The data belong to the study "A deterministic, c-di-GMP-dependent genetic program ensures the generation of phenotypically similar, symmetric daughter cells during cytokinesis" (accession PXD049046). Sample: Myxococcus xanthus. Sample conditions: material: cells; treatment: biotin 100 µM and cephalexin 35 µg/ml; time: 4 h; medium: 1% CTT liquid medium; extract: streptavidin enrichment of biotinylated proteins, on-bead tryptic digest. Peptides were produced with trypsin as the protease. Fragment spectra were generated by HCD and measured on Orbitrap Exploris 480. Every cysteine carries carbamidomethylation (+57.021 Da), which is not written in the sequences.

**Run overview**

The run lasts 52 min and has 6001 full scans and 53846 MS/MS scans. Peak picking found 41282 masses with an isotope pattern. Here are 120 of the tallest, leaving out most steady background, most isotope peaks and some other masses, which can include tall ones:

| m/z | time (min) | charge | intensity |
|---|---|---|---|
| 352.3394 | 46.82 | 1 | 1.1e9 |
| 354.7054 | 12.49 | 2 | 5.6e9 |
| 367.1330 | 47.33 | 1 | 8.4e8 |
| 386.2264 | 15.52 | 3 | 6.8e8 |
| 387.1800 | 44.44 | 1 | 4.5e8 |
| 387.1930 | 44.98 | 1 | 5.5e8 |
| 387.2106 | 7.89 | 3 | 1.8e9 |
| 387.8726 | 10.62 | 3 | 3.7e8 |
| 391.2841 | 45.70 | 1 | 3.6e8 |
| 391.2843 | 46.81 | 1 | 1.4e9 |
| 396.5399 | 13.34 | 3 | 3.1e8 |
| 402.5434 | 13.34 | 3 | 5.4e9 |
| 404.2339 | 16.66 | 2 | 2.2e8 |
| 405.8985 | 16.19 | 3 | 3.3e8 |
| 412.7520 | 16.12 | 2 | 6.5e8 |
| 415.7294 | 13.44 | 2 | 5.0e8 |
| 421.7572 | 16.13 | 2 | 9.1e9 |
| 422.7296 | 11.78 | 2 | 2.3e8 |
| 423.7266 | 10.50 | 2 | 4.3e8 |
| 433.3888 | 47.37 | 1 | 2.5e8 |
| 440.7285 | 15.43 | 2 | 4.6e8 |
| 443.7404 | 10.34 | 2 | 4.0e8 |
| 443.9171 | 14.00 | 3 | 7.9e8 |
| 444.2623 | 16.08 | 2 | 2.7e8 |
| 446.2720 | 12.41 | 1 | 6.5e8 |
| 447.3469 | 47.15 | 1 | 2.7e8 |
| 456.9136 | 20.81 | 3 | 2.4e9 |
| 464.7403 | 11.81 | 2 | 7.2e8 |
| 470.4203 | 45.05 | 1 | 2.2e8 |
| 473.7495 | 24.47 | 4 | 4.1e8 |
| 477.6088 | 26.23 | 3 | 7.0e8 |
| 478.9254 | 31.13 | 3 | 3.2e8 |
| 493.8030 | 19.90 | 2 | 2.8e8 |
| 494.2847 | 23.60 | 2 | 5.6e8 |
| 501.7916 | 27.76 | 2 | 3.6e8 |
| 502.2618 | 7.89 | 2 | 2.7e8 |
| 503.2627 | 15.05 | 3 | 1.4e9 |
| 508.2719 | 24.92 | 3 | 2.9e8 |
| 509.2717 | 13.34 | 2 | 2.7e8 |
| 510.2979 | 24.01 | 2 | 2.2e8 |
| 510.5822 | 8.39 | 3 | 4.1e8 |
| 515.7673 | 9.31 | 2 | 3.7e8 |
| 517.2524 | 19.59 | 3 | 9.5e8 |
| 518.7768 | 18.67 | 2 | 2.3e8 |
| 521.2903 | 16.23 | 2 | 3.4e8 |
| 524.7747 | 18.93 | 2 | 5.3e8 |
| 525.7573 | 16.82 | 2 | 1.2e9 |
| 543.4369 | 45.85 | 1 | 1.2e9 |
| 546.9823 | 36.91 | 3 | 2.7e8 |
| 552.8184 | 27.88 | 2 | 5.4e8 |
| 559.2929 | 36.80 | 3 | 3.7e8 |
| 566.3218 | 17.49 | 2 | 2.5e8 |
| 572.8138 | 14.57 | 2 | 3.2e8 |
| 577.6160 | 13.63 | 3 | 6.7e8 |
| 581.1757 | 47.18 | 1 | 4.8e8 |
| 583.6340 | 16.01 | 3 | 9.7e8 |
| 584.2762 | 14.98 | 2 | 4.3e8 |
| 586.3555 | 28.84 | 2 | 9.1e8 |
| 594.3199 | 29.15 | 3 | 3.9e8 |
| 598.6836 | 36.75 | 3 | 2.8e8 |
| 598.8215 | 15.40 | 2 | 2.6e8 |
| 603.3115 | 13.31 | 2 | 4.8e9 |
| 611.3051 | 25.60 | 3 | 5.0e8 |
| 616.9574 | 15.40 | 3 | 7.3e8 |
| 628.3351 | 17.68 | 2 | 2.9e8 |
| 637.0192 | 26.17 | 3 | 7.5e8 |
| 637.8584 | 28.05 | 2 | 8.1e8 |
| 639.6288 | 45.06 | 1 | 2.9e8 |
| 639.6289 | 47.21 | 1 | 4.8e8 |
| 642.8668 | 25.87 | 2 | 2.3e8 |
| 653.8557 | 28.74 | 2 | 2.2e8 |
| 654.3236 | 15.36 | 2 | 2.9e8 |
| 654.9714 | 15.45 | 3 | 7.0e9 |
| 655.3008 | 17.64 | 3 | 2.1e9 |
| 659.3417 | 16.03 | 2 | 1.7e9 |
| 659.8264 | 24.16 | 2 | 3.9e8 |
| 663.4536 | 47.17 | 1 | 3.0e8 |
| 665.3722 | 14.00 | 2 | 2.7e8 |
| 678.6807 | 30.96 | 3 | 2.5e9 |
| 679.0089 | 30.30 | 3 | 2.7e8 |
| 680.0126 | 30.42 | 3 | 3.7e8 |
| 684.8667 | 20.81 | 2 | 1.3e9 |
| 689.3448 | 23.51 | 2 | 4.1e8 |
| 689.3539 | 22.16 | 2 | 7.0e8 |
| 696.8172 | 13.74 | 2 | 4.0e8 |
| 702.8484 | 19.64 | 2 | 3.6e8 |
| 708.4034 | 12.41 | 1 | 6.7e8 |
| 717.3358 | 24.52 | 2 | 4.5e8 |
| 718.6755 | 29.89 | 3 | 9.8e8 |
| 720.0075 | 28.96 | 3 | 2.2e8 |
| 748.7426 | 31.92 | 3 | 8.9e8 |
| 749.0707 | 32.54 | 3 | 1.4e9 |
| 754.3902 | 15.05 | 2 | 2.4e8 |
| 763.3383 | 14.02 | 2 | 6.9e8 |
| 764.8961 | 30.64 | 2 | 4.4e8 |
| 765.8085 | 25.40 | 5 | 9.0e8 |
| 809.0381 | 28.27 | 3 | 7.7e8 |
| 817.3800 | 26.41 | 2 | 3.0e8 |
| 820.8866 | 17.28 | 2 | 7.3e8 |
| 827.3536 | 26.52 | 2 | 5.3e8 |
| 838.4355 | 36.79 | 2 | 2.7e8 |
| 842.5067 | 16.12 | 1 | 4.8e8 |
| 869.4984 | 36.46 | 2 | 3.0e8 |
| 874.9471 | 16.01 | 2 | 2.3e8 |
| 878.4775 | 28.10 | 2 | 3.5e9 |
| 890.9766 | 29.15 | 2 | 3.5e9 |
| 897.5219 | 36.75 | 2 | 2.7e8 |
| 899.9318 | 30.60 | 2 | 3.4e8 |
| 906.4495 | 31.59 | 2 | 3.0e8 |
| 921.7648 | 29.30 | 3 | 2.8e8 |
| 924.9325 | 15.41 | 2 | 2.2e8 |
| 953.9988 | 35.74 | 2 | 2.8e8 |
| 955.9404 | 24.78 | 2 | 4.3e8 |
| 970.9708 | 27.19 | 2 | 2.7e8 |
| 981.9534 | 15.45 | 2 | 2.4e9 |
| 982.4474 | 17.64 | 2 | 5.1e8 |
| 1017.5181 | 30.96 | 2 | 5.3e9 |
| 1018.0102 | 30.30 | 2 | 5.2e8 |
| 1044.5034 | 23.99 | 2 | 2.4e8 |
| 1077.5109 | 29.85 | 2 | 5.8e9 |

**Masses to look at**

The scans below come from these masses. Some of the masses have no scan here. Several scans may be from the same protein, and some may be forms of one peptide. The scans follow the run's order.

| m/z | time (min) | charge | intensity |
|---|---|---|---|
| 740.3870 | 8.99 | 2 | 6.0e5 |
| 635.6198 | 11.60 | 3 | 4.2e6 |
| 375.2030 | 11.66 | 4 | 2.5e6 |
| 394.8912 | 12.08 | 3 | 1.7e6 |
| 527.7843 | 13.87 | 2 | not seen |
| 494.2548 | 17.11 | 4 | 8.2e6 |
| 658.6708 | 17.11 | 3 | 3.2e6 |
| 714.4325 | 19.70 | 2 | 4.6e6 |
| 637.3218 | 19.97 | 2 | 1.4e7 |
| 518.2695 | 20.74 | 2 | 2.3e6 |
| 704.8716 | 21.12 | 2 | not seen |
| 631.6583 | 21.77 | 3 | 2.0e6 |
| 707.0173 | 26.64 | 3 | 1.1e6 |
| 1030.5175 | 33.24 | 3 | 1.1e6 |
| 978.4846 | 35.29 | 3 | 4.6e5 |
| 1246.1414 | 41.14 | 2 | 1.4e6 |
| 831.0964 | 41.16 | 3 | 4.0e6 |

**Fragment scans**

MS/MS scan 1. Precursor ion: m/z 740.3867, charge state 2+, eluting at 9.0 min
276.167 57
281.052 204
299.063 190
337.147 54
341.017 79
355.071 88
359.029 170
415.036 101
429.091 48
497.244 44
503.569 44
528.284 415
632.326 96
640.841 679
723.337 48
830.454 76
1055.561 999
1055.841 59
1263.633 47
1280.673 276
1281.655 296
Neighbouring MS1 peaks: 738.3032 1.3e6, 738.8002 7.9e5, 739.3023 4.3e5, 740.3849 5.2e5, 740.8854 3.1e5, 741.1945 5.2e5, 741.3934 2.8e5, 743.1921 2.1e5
ID: AQPQPQQQAQVTR (probable, 90%)
From: MJ0042 family finger-like domain protein (MXAN_5723, Q1D0G2)
Ions assigned:
276.167 57 y(2)
281.052 204 ?
299.063 190 ?
337.147 54 ?
341.017 79 ?
355.071 88 ?
359.029 170 ?
415.036 101 ?
429.091 48 ?
497.244 44 ?
503.569 44 ?
528.284 415 y(9)²⁺
632.326 96 ?
640.841 679 y(11)²⁺
723.337 48 ?
830.454 76 y(7)
1055.561 999 y(9)
1055.841 59 ?
1263.633 47 ?
1280.673 276 y(11)
1281.655 296 ?

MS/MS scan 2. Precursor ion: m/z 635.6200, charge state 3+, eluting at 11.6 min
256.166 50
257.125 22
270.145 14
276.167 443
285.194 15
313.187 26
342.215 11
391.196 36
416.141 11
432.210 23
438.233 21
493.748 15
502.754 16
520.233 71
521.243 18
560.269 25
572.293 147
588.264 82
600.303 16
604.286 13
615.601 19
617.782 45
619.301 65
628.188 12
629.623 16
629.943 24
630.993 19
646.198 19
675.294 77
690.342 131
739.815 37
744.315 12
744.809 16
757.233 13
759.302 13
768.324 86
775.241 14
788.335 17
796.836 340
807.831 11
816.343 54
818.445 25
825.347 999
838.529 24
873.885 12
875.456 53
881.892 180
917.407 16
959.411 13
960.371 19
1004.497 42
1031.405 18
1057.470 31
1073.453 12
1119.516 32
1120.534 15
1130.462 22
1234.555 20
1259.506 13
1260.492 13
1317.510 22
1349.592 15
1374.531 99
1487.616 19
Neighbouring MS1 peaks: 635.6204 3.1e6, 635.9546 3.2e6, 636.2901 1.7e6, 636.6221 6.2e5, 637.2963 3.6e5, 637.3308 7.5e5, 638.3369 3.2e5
ID: AALGGGEDDDEGKAVEDTR (secure, 99%)
From: MJ0042 family finger-like domain protein (MXAN_5723, Q1D0G2)
Ions assigned:
256.166 50 b(3)
257.125 22 ?
270.145 14 ?
276.167 443 y(2)
285.194 15 a(4)
313.187 26 b(4)
342.215 11 ?
391.196 36 y(3)
416.141 11 ?
432.210 23 ?
438.233 21 y(8)²⁺
493.748 15 y(9)-H2O²⁺
502.754 16 y(9)²⁺
520.233 71 y(4)
521.243 18 ?
560.269 25 y(10)²⁺
572.293 147 ?
588.264 82 y(17)³⁺
600.303 16 ?
604.286 13 ?
615.601 19 ?
617.782 45 y(11)²⁺
619.301 65 y(5)
628.188 12 ?
629.623 16 precursor-H2O³⁺
629.943 24 precursor-NH3³⁺
630.993 19 ?
646.198 19 ?
675.294 77 y(12)²⁺
690.342 131 y(6)
739.815 37 y(13)²⁺
744.315 12 ?
744.809 16 ?
757.233 13 ?
759.302 13 ?
768.324 86 y(14)²⁺
775.241 14 ?
788.335 17 ?
796.836 340 y(15)²⁺
807.831 11 ?
816.343 54 y(16)-H2O²⁺
818.445 25 y(7)
825.347 999 y(16)²⁺
838.529 24 ?
873.885 12 ?
875.456 53 y(8)
881.892 180 y(17)²⁺
917.407 16 y(18)²⁺
959.411 13 ?
960.371 19 ?
1004.497 42 y(9)
1031.405 18 ?
1057.470 31 ?
1073.453 12 ?
1119.516 32 ?
1120.534 15 ?
1130.462 22 ?
1234.555 20 y(11)
1259.506 13 ?
1260.492 13 ?
1317.510 22 ?
1349.592 15 y(12)
1374.531 99 ?
1487.616 19 ?

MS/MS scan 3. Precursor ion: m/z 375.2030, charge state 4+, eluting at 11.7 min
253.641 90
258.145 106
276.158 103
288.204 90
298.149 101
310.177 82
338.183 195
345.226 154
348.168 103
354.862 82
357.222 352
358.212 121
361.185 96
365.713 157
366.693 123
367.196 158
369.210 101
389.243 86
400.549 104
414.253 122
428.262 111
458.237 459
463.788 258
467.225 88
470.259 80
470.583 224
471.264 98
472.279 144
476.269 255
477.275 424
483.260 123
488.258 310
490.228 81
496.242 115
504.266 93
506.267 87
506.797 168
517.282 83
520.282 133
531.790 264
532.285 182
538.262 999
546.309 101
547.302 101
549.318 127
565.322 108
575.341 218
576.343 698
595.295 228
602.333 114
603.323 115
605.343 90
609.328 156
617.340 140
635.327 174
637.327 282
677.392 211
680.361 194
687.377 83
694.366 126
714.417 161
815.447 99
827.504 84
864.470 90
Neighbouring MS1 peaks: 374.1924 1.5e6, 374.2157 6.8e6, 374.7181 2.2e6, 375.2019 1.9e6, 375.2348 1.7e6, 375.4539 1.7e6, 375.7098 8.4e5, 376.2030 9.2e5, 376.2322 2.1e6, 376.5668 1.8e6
ID: AQVHPTAVVHPDAR (secure, 99%)
From: Acyl-[acyl-carrier-protein]--UDP-N-acetylglucosamine O-acyltransferase (lpxA, Q1D387)
Ions assigned:
253.641 90 ?
258.145 106 ?
276.158 103 ?
288.204 90 ?
298.149 101 y(5)²⁺
310.177 82 ?
338.183 195 ?
345.226 154 ?
348.168 103 ?
354.862 82 y(10)³⁺
357.222 352 ?
358.212 121 ?
361.185 96 y(3)
365.713 157 ?
366.693 123 ?
367.196 158 ?
369.210 101 ?
389.243 86 ?
400.549 104 y(11)³⁺
414.253 122 ?
428.262 111 ?
458.237 459 y(4)
463.788 258 ?
467.225 88 ?
470.259 80 ?
470.583 224 ?
471.264 98 ?
472.279 144 ?
476.269 255 ?
477.275 424 ?
483.260 123 y(9)²⁺
488.258 310 ?
490.228 81 ?
496.242 115 ?
504.266 93 ?
506.267 87 ?
506.797 168 ?
517.282 83 ?
520.282 133 ?
531.790 264 y(10)²⁺
532.285 182 ?
538.262 999 ?
546.309 101 ?
547.302 101 ?
549.318 127 ?
565.322 108 ?
575.341 218 ?
576.343 698 ?
595.295 228 y(5)
602.333 114 ?
603.323 115 ?
605.343 90 ?
609.328 156 ?
617.340 140 ?
635.327 174 ?
637.327 282 ?
677.392 211 ?
680.361 194 ?
687.377 83 ?
694.366 126 y(6)
714.417 161 ?
815.447 99 ?
827.504 84 ?
864.470 90 y(8)

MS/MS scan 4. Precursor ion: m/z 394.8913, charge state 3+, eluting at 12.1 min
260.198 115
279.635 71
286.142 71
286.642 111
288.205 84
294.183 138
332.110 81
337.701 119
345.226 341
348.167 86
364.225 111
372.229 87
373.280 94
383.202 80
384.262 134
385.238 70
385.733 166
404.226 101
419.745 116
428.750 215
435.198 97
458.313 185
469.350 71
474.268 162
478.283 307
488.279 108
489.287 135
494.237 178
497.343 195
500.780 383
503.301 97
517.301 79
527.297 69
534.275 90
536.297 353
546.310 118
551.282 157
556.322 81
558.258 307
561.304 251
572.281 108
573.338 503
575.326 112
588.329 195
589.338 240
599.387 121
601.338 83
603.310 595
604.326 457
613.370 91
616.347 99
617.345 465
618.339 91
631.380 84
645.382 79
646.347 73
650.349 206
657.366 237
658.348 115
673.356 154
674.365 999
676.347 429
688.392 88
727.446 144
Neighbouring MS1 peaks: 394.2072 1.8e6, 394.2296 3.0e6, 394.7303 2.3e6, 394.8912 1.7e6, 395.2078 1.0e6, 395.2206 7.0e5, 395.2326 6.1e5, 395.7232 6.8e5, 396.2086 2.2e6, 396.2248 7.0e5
ID: no reliable match

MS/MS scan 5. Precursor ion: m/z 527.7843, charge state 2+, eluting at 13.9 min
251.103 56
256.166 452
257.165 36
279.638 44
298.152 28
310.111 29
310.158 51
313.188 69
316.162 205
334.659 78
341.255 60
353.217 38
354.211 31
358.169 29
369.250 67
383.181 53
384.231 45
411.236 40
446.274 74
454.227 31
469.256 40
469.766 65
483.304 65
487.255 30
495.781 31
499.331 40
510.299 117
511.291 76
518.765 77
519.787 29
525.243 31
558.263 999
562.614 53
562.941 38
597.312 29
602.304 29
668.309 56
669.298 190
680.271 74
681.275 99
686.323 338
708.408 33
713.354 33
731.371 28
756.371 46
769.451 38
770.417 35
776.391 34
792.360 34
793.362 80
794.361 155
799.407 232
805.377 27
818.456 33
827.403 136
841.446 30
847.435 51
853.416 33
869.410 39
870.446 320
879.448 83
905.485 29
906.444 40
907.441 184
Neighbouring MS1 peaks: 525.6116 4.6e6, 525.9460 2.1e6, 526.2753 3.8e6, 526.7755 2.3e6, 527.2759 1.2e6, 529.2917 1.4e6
ID: ALALQPNDGR (secure, 99%)
From: Tetratricopeptide repeat protein (HNV28_30565, A0A7Y4INN8)
Ions assigned:
251.103 56 ?
256.166 452 b(3)
257.165 36 ?
279.638 44 y(5)²⁺
298.152 28 ?
310.111 29 ?
310.158 51 ?
313.188 69 internal ALQ
316.162 205 ?
334.659 78 y(6)-H2O²⁺
341.255 60 a(4)
353.217 38 ?
354.211 31 ?
358.169 29 ?
369.250 67 b(4)
383.181 53 ?
384.231 45 ?
411.236 40 ?
446.274 74 ?
454.227 31 ?
469.256 40 ?
469.766 65 ?
483.304 65 ?
487.255 30 ?
495.781 31 ?
499.331 40 ?
510.299 117 ?
511.291 76 ?
518.765 77 ?
519.787 29 ?
525.243 31 ?
558.263 999 y(5)
562.614 53 ?
562.941 38 ?
597.312 29 ?
602.304 29 ?
668.309 56 y(6)-H2O
669.298 190 y(6)-NH3
680.271 74 ?
681.275 99 ?
686.323 338 y(6)
708.408 33 b(7)
713.354 33 ?
731.371 28 ?
756.371 46 ?
769.451 38 ?
770.417 35 ?
776.391 34 ?
792.360 34 ?
793.362 80 ?
794.361 155 ?
799.407 232 y(7)
805.377 27 ?
818.456 33 ?
827.403 136 ?
841.446 30 ?
847.435 51 ?
853.416 33 y(8)-NH3
869.410 39 ?
870.446 320 y(8)
879.448 83 ?
905.485 29 ?
906.444 40 ?
907.441 184 ?

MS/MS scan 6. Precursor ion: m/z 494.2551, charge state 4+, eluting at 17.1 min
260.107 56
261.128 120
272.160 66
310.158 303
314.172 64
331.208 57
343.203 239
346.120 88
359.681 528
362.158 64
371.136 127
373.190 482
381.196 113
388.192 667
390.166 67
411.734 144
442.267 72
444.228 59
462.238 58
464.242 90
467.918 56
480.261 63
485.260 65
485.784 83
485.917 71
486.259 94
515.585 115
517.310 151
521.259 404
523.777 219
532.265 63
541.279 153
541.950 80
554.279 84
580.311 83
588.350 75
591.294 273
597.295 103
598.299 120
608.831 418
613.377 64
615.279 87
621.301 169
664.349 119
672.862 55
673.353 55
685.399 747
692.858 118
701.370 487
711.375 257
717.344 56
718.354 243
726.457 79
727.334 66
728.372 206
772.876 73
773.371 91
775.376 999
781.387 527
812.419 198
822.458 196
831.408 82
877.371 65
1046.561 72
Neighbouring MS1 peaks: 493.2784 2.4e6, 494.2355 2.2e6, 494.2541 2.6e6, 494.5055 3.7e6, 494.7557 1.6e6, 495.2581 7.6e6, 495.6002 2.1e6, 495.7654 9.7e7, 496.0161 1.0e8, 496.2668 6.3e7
ID: AIEVCGQGISHHPASVVGR (secure, 99%)
From: Tetratricopeptide repeat protein (HNV28_30565, A0A7Y4INN8)
Ions assigned:
260.107 56 internal VC
261.128 120 ?
272.160 66 ?
310.158 303 ?
314.172 64 b(3)
331.208 57 y(3)
343.203 239 y(7)²⁺
346.120 88 internal CGQ
359.681 528 ?
362.158 64 internal SHH
371.136 127 ?
373.190 482 ?
381.196 113 ?
388.192 667 ?
390.166 67 ?
411.734 144 y(8)²⁺
442.267 72 ?
444.228 59 ?
462.238 58 ?
464.242 90 ?
467.918 56 y(14)³⁺
480.261 63 y(9)²⁺
485.260 65 ?
485.784 83 ?
485.917 71 ?
486.259 94 ?
515.585 115 b(15)³⁺
517.310 151 y(5)
521.259 404 y(15)³⁺
523.777 219 y(10)²⁺
532.265 63 ?
541.279 153 ?
541.950 80 ?
554.279 84 y(16)³⁺
580.311 83 y(11)²⁺
588.350 75 y(6)
591.294 273 ?
597.295 103 y(17)³⁺
598.299 120 ?
608.831 418 y(12)²⁺
613.377 64 ?
615.279 87 ?
621.301 169 ?
664.349 119 y(13)-NH3²⁺
672.862 55 y(13)²⁺
673.353 55 ?
685.399 747 y(7)
692.858 118 y(14)-NH3²⁺
701.370 487 y(14)²⁺
711.375 257 ?
717.344 56 ?
718.354 243 ?
726.457 79 ?
727.334 66 ?
728.372 206 ?
772.876 73 b(15)²⁺
773.371 91 b(15)²⁺ M+1
775.376 999 ?
781.387 527 y(15)²⁺
812.419 198 ?
822.458 196 y(8)
831.408 82 ?
877.371 65 ?
1046.561 72 y(10)

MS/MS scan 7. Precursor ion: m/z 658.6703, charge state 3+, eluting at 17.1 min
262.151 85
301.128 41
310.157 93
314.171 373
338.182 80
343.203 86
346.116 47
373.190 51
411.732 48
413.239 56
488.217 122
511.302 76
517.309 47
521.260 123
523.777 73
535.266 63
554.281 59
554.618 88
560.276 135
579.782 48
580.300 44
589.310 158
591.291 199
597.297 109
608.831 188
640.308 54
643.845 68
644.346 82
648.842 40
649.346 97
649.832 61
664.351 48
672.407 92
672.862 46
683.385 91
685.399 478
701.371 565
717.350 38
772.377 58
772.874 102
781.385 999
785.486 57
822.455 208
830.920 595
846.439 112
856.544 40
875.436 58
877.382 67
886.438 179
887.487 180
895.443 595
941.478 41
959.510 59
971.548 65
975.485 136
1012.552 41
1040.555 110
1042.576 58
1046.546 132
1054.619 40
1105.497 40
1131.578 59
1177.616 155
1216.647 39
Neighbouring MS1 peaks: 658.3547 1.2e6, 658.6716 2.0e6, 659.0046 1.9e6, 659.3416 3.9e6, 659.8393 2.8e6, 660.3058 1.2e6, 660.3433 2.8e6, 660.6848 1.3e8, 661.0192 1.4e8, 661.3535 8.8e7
Same neutral mass as scan 6, in a different charge state and at about the same time. Shared peaks include that scan's y(10), y(10)²⁺, y(12)²⁺, y(13)²⁺, y(14)²⁺, y(15)²⁺, y(16)³⁺ and y(17)³⁺.
ID: AIEVCGQGISHHPASVVGR (secure, 99%)
From: Tetratricopeptide repeat protein (HNV28_30565, A0A7Y4INN8)
Ions assigned:
262.151 85 ?
301.128 41 ?
310.157 93 ?
314.171 373 b(3)
338.182 80 internal ISH
343.203 86 y(7)²⁺
346.116 47 internal CGQ
373.190 51 ?
411.732 48 y(8)²⁺
413.239 56 b(4)
488.217 122 ?
511.302 76 ?
517.309 47 y(5)
521.260 123 ?
523.777 73 y(10)²⁺
535.266 63 ?
554.281 59 y(16)³⁺
554.618 88 y(16)³⁺ M+1
560.276 135 ?
579.782 48 ?
580.300 44 ?
589.310 158 ?
591.291 199 ?
597.297 109 y(17)³⁺
608.831 188 y(12)²⁺
640.308 54 ?
643.845 68 ?
644.346 82 ?
648.842 40 ?
649.346 97 ?
649.832 61 ?
664.351 48 y(13)-NH3²⁺
672.407 92 ?
672.862 46 y(13)²⁺
683.385 91 ?
685.399 478 y(7)
701.371 565 y(14)²⁺
717.350 38 ?
772.377 58 y(15)-H2O²⁺
772.874 102 y(15)-H2O²⁺ M+1
781.385 999 y(15)²⁺
785.486 57 ?
822.455 208 y(8)
830.920 595 y(16)²⁺
846.439 112 ?
856.544 40 ?
875.436 58 ?
877.382 67 ?
886.438 179 y(17)-H2O²⁺
887.487 180 ?
895.443 595 y(17)²⁺
941.478 41 ?
959.510 59 y(9)
971.548 65 ?
975.485 136 ?
1012.552 41 ?
1040.555 110 ?
1042.576 58 ?
1046.546 132 y(10)
1054.619 40 ?
1105.497 40 ?
1131.578 59 ?
1177.616 155 ?
1216.647 39 y(12)

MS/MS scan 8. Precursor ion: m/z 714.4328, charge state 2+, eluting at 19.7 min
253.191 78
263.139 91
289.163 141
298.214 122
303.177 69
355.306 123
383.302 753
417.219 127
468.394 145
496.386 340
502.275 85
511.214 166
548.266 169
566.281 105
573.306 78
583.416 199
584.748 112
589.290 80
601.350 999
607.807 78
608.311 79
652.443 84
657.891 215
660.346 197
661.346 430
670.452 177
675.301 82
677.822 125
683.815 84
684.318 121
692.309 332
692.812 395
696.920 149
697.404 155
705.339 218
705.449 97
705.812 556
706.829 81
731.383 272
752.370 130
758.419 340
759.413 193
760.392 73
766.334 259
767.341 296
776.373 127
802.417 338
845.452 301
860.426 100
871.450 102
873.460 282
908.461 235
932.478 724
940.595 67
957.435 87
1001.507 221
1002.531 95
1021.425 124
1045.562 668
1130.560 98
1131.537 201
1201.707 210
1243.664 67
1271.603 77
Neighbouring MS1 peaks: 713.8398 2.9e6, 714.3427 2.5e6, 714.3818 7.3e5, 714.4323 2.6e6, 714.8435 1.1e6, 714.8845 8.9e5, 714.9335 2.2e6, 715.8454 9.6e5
ID: no confident match

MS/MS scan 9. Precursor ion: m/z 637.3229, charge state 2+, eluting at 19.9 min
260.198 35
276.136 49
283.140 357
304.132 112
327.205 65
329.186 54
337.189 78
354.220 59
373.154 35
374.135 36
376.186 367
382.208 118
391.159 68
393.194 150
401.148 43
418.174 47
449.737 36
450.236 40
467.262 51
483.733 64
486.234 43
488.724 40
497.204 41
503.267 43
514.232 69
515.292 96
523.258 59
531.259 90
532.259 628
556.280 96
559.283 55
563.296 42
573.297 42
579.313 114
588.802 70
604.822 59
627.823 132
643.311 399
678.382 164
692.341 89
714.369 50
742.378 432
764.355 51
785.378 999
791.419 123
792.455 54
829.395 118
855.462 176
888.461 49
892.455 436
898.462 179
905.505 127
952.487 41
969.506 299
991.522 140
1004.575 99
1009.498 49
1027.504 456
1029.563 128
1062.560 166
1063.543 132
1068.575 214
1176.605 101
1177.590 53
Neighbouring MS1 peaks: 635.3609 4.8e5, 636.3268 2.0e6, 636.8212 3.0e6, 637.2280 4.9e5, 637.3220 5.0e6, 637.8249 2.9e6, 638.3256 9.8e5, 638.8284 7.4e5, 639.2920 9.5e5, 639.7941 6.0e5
ID: FVELPETEGPR (probable, 90%)
From: Transcriptional regulator, LuxR family (MXAN_2230, Q1DA72)
Ions assigned:
260.198 35 ?
276.136 49 ?
283.140 357 ?
304.132 112 ?
327.205 65 ?
329.186 54 ?
337.189 78 ?
354.220 59 ?
373.154 35 ?
374.135 36 ?
376.186 367 b(3)
382.208 118 ?
391.159 68 ?
393.194 150 y(7)²⁺
401.148 43 ?
418.174 47 ?
449.737 36 y(8)²⁺
450.236 40 y(8)²⁺ M+1
467.262 51 ?
483.733 64 ?
486.234 43 ?
488.724 40 ?
497.204 41 ?
503.267 43 ?
514.232 69 ?
515.292 96 ?
523.258 59 ?
531.259 90 ?
532.259 628 ?
556.280 96 ?
559.283 55 y(5)
563.296 42 ?
573.297 42 ?
579.313 114 ?
588.802 70 ?
604.822 59 ?
627.823 132 ?
643.311 399 ?
678.382 164 ?
692.341 89 ?
714.369 50 ?
742.378 432 ?
764.355 51 ?
785.378 999 y(7)
791.419 123 ?
792.455 54 ?
829.395 118 ?
855.462 176 ?
888.461 49 ?
892.455 436 ?
898.462 179 y(8)
905.505 127 ?
952.487 41 ?
969.506 299 ?
991.522 140 ?
1004.575 99 ?
1009.498 49 y(9)-H2O
1027.504 456 y(9)
1029.563 128 ?
1062.560 166 ?
1063.543 132 ?
1068.575 214 ?
1176.605 101 ?
1177.590 53 ?

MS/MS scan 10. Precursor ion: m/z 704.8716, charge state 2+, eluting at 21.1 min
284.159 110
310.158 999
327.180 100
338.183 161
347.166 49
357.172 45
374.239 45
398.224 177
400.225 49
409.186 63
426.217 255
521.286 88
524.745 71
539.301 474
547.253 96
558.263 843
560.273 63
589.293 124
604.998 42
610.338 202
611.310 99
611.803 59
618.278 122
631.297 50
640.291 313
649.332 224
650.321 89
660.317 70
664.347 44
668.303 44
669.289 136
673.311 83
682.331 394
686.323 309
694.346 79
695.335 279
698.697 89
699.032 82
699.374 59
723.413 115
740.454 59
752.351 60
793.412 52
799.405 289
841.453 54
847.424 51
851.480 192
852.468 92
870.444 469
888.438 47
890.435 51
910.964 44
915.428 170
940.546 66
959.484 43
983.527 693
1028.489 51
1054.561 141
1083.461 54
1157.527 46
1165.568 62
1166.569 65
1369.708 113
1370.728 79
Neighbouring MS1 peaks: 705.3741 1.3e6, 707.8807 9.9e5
Compared with scan 5, the neutral mass is about 354.17 Da heavier. Recurring here: scan 5's y(5), y(6), y(7) and y(8). Shifted by that mass: scan 5's b(3) to 610.338 (b(4) here).
ID: K(bio)ALALQPNDGR (probable, 90%)
From: Tetratricopeptide repeat protein (HNV28_30565, A0A7Y4INN8)
Ions assigned:
284.159 110 ?
310.158 999 ?
327.180 100 ?
338.183 161 ?
347.166 49 y(3)
357.172 45 ?
374.239 45 ?
398.224 177 a(2)
400.225 49 ?
409.186 63 b(2)-NH3
426.217 255 b(2)
521.286 88 b(3)-H2O
524.745 71 ?
539.301 474 b(3)
547.253 96 ?
558.263 843 y(5)
560.273 63 ?
589.293 124 ?
604.998 42 ?
610.338 202 b(4)
611.310 99 ?
611.803 59 ?
618.278 122 ?
631.297 50 ?
640.291 313 ?
649.332 224 ?
650.321 89 ?
660.317 70 ?
664.347 44 ?
668.303 44 ?
669.289 136 y(6)-NH3
673.311 83 ?
682.331 394 ?
686.323 309 y(6)
694.346 79 ?
695.335 279 ?
698.697 89 ?
699.032 82 ?
699.374 59 ?
723.413 115 ?
740.454 59 ?
752.351 60 ?
793.412 52 ?
799.405 289 y(7)
841.453 54 ?
847.424 51 ?
851.480 192 b(6)
852.468 92 ?
870.444 469 y(8)
888.438 47 ?
890.435 51 ?
910.964 44 ?
915.428 170 ?
940.546 66 ?
959.484 43 ?
983.527 693 y(9)
1028.489 51 ?
1054.561 141 y(10)
1083.461 54 ?
1157.527 46 ?
1165.568 62 ?
1166.569 65 ?
1369.708 113 ?
1370.728 79 ?

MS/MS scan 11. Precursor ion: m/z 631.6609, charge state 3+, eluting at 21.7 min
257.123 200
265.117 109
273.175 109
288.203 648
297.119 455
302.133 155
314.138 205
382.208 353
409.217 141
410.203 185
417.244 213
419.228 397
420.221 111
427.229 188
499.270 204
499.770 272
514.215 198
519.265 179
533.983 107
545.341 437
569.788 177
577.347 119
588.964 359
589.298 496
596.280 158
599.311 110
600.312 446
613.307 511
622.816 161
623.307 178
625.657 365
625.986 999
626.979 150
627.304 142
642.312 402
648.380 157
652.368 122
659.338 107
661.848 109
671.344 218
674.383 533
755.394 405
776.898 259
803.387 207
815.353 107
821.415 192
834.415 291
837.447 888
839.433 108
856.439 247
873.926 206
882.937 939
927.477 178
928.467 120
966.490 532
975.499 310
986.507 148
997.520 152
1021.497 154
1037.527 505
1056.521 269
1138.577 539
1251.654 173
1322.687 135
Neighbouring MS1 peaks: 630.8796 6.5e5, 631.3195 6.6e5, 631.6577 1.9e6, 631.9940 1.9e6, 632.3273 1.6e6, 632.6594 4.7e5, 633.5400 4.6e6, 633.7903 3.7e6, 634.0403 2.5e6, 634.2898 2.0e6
ID: KPDTEALTAEYEKELR (secure, 99%)
From: Tetratricopeptide repeat protein (HNV28_30565, A0A7Y4INN8)
Ions assigned:
257.123 200 ?
265.117 109 ?
273.175 109 y(4)²⁺
288.203 648 y(2)
297.119 455 ?
302.133 155 internal TEA
314.138 205 ?
382.208 353 ?
409.217 141 ?
410.203 185 ?
417.244 213 y(3)
419.228 397 y(6)²⁺
420.221 111 ?
427.229 188 ?
499.270 204 ?
499.770 272 ?
514.215 198 internal PDTEA
519.265 179 y(8)²⁺
533.983 107 ?
545.341 437 y(4)
569.788 177 y(9)²⁺
577.347 119 ?
588.964 359 y(15)³⁺
589.298 496 y(15)³⁺ M+1
596.280 158 ?
599.311 110 ?
600.312 446 ?
613.307 511 ?
622.816 161 ?
623.307 178 ?
625.657 365 precursor-H2O³⁺
625.986 999 precursor-NH3³⁺
626.979 150 ?
627.304 142 ?
642.312 402 b(6)
648.380 157 ?
652.368 122 ?
659.338 107 ?
661.848 109 y(11)²⁺
671.344 218 ?
674.383 533 y(5)
755.394 405 b(7)
776.898 259 y(13)²⁺
803.387 207 b(14)²⁺
815.353 107 ?
821.415 192 ?
834.415 291 y(14)²⁺
837.447 888 y(6)
839.433 108 ?
856.439 247 b(8)
873.926 206 y(15)-H2O²⁺
882.937 939 y(15)²⁺
927.477 178 b(9)
928.467 120 ?
966.490 532 y(7)
975.499 310 ?
986.507 148 ?
997.520 152 ?
1021.497 154 ?
1037.527 505 y(8)
1056.521 269 b(10)
1138.577 539 y(9)
1251.654 173 y(10)
1322.687 135 y(11)

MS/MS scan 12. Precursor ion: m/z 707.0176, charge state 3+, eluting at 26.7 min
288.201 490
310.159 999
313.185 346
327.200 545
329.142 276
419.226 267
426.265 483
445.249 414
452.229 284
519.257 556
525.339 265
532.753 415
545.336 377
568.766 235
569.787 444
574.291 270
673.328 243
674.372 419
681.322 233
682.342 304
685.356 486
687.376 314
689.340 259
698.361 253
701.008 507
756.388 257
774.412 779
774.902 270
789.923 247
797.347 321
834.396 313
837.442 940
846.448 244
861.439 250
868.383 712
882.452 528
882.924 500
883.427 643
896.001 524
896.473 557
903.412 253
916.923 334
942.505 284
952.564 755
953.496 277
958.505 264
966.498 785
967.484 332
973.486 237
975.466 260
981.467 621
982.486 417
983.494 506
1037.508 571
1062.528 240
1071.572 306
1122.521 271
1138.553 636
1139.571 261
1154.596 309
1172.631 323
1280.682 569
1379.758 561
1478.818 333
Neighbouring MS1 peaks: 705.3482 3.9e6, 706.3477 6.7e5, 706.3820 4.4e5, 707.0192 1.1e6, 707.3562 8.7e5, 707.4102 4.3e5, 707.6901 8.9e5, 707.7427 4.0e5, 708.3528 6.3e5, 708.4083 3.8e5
Compared with scan 11, this peptide measures about 226.07 Da heavier. Recurring here: that scan's y(6)²⁺, y(7), y(8), y(8)²⁺, y(9), y(9)²⁺, y(14)²⁺ and y(15)²⁺. Moved by the same mass: scan 11's b(6) to 868.383, b(7) to 981.467.
ID: K(bio)PDTEALTAEYEKELR (probable, 90%)
From: Tetratricopeptide repeat protein (HNV28_30565, A0A7Y4INN8)
Ions assigned:
288.201 490 y(2)
310.159 999 ?
313.185 346 ?
327.200 545 ?
329.142 276 ?
419.226 267 y(6)²⁺
426.265 483 ?
445.249 414 ?
452.229 284 b(2)
519.257 556 y(8)²⁺
525.339 265 ?
532.753 415 b(8)-H2O²⁺
545.336 377 y(4)
568.766 235 b(9)-NH3²⁺
569.787 444 y(9)²⁺
574.291 270 ?
673.328 243 ?
674.372 419 y(5)
681.322 233 ?
682.342 304 ?
685.356 486 ?
687.376 314 ?
689.340 259 ?
698.361 253 ?
701.008 507 precursor-H2O³⁺
756.388 257 ?
774.412 779 ?
774.902 270 ?
789.923 247 ?
797.347 321 b(5)
834.396 313 y(14)²⁺
837.442 940 y(6)
846.448 244 ?
861.439 250 ?
868.383 712 b(6)
882.452 528 ?
882.924 500 y(15)²⁺
883.427 643 y(15)²⁺ M+1
896.001 524 ?
896.473 557 ?
903.412 253 ?
916.923 334 ?
942.505 284 ?
952.564 755 ?
953.496 277 ?
958.505 264 ?
966.498 785 y(7)
967.484 332 ?
973.486 237 ?
975.466 260 ?
981.467 621 b(7)
982.486 417 ?
983.494 506 ?
1037.508 571 y(8)
1062.528 240 ?
1071.572 306 ?
1122.521 271 ?
1138.553 636 y(9)
1139.571 261 ?
1154.596 309 ?
1172.631 323 ?
1280.682 569 ?
1379.758 561 ?
1478.818 333 ?

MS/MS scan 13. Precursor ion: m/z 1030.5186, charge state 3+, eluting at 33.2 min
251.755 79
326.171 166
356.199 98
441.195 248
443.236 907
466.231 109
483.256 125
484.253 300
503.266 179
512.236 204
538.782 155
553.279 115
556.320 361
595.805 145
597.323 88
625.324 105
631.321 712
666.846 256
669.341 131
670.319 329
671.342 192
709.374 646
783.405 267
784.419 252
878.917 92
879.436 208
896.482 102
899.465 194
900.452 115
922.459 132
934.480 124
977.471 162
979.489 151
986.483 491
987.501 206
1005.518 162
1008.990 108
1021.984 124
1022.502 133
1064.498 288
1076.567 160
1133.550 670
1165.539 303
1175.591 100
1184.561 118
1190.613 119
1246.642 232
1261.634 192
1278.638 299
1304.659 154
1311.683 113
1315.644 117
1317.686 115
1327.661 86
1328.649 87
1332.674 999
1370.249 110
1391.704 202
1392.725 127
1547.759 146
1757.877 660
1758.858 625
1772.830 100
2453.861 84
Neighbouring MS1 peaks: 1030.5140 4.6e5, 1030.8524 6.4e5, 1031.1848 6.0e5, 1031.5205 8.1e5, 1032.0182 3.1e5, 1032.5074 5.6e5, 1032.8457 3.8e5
ID: RAQQPQPQAANAAPLDDALFSDLDLPGNR (secure, 99%)
From: MJ0042 family finger-like domain protein (MXAN_5723, Q1D0G2)
Ions assigned:
251.755 79 ?
326.171 166 internal PLD
356.199 98 b(3)
441.195 248 internal PLDD
443.236 907 y(4)
466.231 109 ?
483.256 125 ?
484.253 300 ?
503.266 179 b(9)²⁺
512.236 204 internal PLDDA
538.782 155 b(10)²⁺
553.279 115 ?
556.320 361 y(5)
595.805 145 b(11)²⁺
597.323 88 ?
625.324 105 ?
631.321 712 b(12)²⁺
666.846 256 b(13)²⁺
669.341 131 ?
670.319 329 ?
671.342 192 y(6)
709.374 646 b(6)
783.405 267 ?
784.419 252 y(7)
878.917 92 ?
879.436 208 y(16)²⁺
896.482 102 ?
899.465 194 y(8)
900.452 115 ?
922.459 132 b(18)²⁺
934.480 124 b(8)
977.471 162 ?
979.489 151 ?
986.483 491 y(9)
987.501 206 b(9)-H2O
1005.518 162 b(9)
1008.990 108 ?
1021.984 124 ?
1022.502 133 ?
1064.498 288 ?
1076.567 160 b(10)
1133.550 670 y(10)
1165.539 303 ?
1175.591 100 ?
1184.561 118 ?
1190.613 119 b(11)
1246.642 232 y(11)
1261.634 192 b(12)
1278.638 299 ?
1304.659 154 ?
1311.683 113 ?
1315.644 117 b(13)-NH3
1317.686 115 y(12)
1327.661 86 ?
1328.649 87 ?
1332.674 999 b(13)
1370.249 110 ?
1391.704 202 ?
1392.725 127 ?
1547.759 146 y(14)
1757.877 660 y(16)
1758.858 625 ?
1772.830 100 ?
2453.861 84 ?

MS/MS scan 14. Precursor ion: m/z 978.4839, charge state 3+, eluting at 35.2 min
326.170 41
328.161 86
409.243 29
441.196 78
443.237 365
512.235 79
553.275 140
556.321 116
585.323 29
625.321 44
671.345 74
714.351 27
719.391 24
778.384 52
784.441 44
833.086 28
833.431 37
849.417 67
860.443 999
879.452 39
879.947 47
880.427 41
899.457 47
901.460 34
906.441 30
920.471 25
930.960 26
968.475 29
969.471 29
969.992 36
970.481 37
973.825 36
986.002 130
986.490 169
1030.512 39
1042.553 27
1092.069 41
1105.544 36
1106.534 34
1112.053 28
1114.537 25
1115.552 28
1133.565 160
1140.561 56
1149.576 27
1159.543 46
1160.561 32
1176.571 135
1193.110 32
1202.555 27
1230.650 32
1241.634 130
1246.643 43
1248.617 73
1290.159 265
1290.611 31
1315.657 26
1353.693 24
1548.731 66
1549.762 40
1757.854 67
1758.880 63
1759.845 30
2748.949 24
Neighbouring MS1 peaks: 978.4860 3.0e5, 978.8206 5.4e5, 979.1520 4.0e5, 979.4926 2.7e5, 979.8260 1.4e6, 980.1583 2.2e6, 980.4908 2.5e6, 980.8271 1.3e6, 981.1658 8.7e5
Relative to scan 13, this peptide measures about 156.10 Da lighter. Recurring here: scan 13's y(5), y(6), y(8), y(9), y(10), y(11), y(16) and y(16)²⁺. Moved by the same mass: scan 13's b(6) to 553.275 (b(5) here), b(8) to 778.384 (b(7) here), b(9) to 849.417 (b(8) here), b(10) to 920.471 (b(9) here), b(12) to 1105.544 (b(11) here).
ID: AQQPQPQAANAAPLDDALFSDLDLPGNR (secure, 99%)
From: MJ0042 family finger-like domain protein (MXAN_5723, Q1D0G2)
Ions assigned:
326.170 41 internal PLD
328.161 86 b(3)
409.243 29 ?
441.196 78 internal PLDD
443.237 365 y(4)
512.235 79 internal PLDDA
553.275 140 b(5)
556.321 116 y(5)
585.323 29 ?
625.321 44 internal PLDDAL
671.345 74 y(6)
714.351 27 ?
719.391 24 ?
778.384 52 b(7)
784.441 44 y(7)
833.086 28 ?
833.431 37 ?
849.417 67 b(8)
860.443 999 ?
879.452 39 y(16)²⁺
879.947 47 y(16)²⁺ M+1
880.427 41 ?
899.457 47 y(8)
901.460 34 ?
906.441 30 y(17)-NH3²⁺
920.471 25 b(9)
930.960 26 ?
968.475 29 y(9)-H2O
969.471 29 y(9)-NH3
969.992 36 ?
970.481 37 ?
973.825 36 ?
986.002 130 ?
986.490 169 y(9)
1030.512 39 ?
1042.553 27 ?
1092.069 41 ?
1105.544 36 b(11)
1106.534 34 ?
1112.053 28 ?
1114.537 25 ?
1115.552 28 y(10)-H2O
1133.565 160 y(10)
1140.561 56 ?
1149.576 27 ?
1159.543 46 b(12)-NH3
1160.561 32 ?
1176.571 135 b(12)
1193.110 32 ?
1202.555 27 ?
1230.650 32 ?
1241.634 130 ?
1246.643 43 y(11)
1248.617 73 ?
1290.159 265 ?
1290.611 31 ?
1315.657 26 ?
1353.693 24 ?
1548.731 66 ?
1549.762 40 ?
1757.854 67 y(16)
1758.880 63 ?
1759.845 30 ?
2748.949 24 ?

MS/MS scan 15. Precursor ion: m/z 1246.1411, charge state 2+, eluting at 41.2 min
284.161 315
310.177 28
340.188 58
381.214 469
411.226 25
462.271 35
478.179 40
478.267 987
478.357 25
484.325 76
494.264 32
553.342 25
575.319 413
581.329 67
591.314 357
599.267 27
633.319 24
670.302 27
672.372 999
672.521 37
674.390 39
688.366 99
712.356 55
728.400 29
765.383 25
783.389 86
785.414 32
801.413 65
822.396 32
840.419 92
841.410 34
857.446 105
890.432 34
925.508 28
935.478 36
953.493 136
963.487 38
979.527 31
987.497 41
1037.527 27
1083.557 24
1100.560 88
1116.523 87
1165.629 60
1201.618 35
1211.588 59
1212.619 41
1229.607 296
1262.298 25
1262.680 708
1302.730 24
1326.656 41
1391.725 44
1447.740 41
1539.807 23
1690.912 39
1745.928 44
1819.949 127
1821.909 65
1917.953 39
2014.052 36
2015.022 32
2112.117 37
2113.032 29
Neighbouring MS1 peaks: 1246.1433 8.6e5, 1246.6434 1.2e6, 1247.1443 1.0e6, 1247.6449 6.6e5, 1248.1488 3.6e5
ID: GSDIPELAGLFEPPPAVEPPPPPPA (secure, 99%)
From: MJ0042 family finger-like domain protein (MXAN_5723, Q1D0G2)
Ions assigned:
284.161 315 y(3)
310.177 28 ?
340.188 58 internal IPE
381.214 469 y(4)
411.226 25 internal PELA
462.271 35 internal PPPAV
478.179 40 ?
478.267 987 y(5)
478.357 25 ?
484.325 76 ?
494.264 32 internal PPAVE
553.342 25 ?
575.319 413 y(6)
581.329 67 internal PELAGL
591.314 357 internal PPPAVE
599.267 27 b(6)
633.319 24 ?
670.302 27 ?
672.372 999 y(7)
672.521 37 ?
674.390 39 ?
688.366 99 ?
712.356 55 b(7)
728.400 29 ?
765.383 25 b(8)-H2O
783.389 86 b(8)
785.414 32 ?
801.413 65 y(8)
822.396 32 b(9)-H2O
840.419 92 ?
841.410 34 ?
857.446 105 ?
890.432 34 ?
925.508 28 ?
935.478 36 b(10)-H2O
953.493 136 b(10)
963.487 38 ?
979.527 31 ?
987.497 41 ?
1037.527 27 ?
1083.557 24 ?
1100.560 88 b(11)
1116.523 87 ?
1165.629 60 y(12)
1201.618 35 a(12)
1211.588 59 b(12)-H2O
1212.619 41 ?
1229.607 296 b(12)
1262.298 25 ?
1262.680 708 y(13)
1302.730 24 ?
1326.656 41 b(13)
1391.725 44 y(14)
1447.740 41 ?
1539.807 23 ?
1690.912 39 ?
1745.928 44 ?
1819.949 127 ?
1821.909 65 ?
1917.953 39 ?
2014.052 36 ?
2015.022 32 ?
2112.117 37 ?
2113.032 29 ?

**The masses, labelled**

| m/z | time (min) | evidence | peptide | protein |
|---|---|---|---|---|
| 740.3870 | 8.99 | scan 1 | AQPQPQQQAQVTR | MJ0042 family finger-like domain protein (Q1D0G2) |
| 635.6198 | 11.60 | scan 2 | AALGGGEDDDEGKAVEDTR | MJ0042 family finger-like domain protein (Q1D0G2) |
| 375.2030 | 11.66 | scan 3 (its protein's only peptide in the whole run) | AQVHPTAVVHPDAR | lpxA (rests on one peptide) |
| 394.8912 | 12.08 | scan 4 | unassigned | - |
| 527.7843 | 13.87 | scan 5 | ALALQPNDGR | Tetratricopeptide repeat protein (A0A7Y4INN8) |
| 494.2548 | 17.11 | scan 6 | AIEVCGQGISHHPASVVGR | Tetratricopeptide repeat protein (A0A7Y4INN8) |
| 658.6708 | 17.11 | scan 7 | AIEVCGQGISHHPASVVGR | Tetratricopeptide repeat protein (A0A7Y4INN8) |
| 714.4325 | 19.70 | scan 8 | unassigned | - |
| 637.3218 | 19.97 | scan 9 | FVELPETEGPR | Transcriptional regulator, LuxR family (Q1DA72) |
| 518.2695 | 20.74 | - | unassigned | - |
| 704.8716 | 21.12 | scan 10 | K(bio)ALALQPNDGR | Tetratricopeptide repeat protein (A0A7Y4INN8) |
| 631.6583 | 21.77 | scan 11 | KPDTEALTAEYEKELR | Tetratricopeptide repeat protein (A0A7Y4INN8) |
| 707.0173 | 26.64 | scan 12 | K(bio)PDTEALTAEYEKELR | Tetratricopeptide repeat protein (A0A7Y4INN8) |
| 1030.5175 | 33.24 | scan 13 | RAQQPQPQAANAAPLDDALFSDLDLPGNR | MJ0042 family finger-like domain protein (Q1D0G2) |
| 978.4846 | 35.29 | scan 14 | AQQPQPQAANAAPLDDALFSDLDLPGNR | MJ0042 family finger-like domain protein (Q1D0G2) |
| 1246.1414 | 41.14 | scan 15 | GSDIPELAGLFEPPPAVEPPPPPPA | MJ0042 family finger-like domain protein (Q1D0G2) |
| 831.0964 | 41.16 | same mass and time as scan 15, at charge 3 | GSDIPELAGLFEPPPAVEPPPPPPA | MJ0042 family finger-like domain protein (Q1D0G2) |

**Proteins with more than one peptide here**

- Scans 1, 2, 13, 14 and 15: 5 peptides of MJ0042 family finger-like domain protein (MXAN_5723, Q1D0G2). These scans cover residues 158-182, 246-287 and 309-327 of its 577 residues.
- Scans 5, 6, 7, 10, 11 and 12: 4 peptides of Tetratricopeptide repeat protein (HNV28_30565, A0A7Y4INN8). These scans cover residues 224-242, 298-308 and 621-636 of its 1426 residues.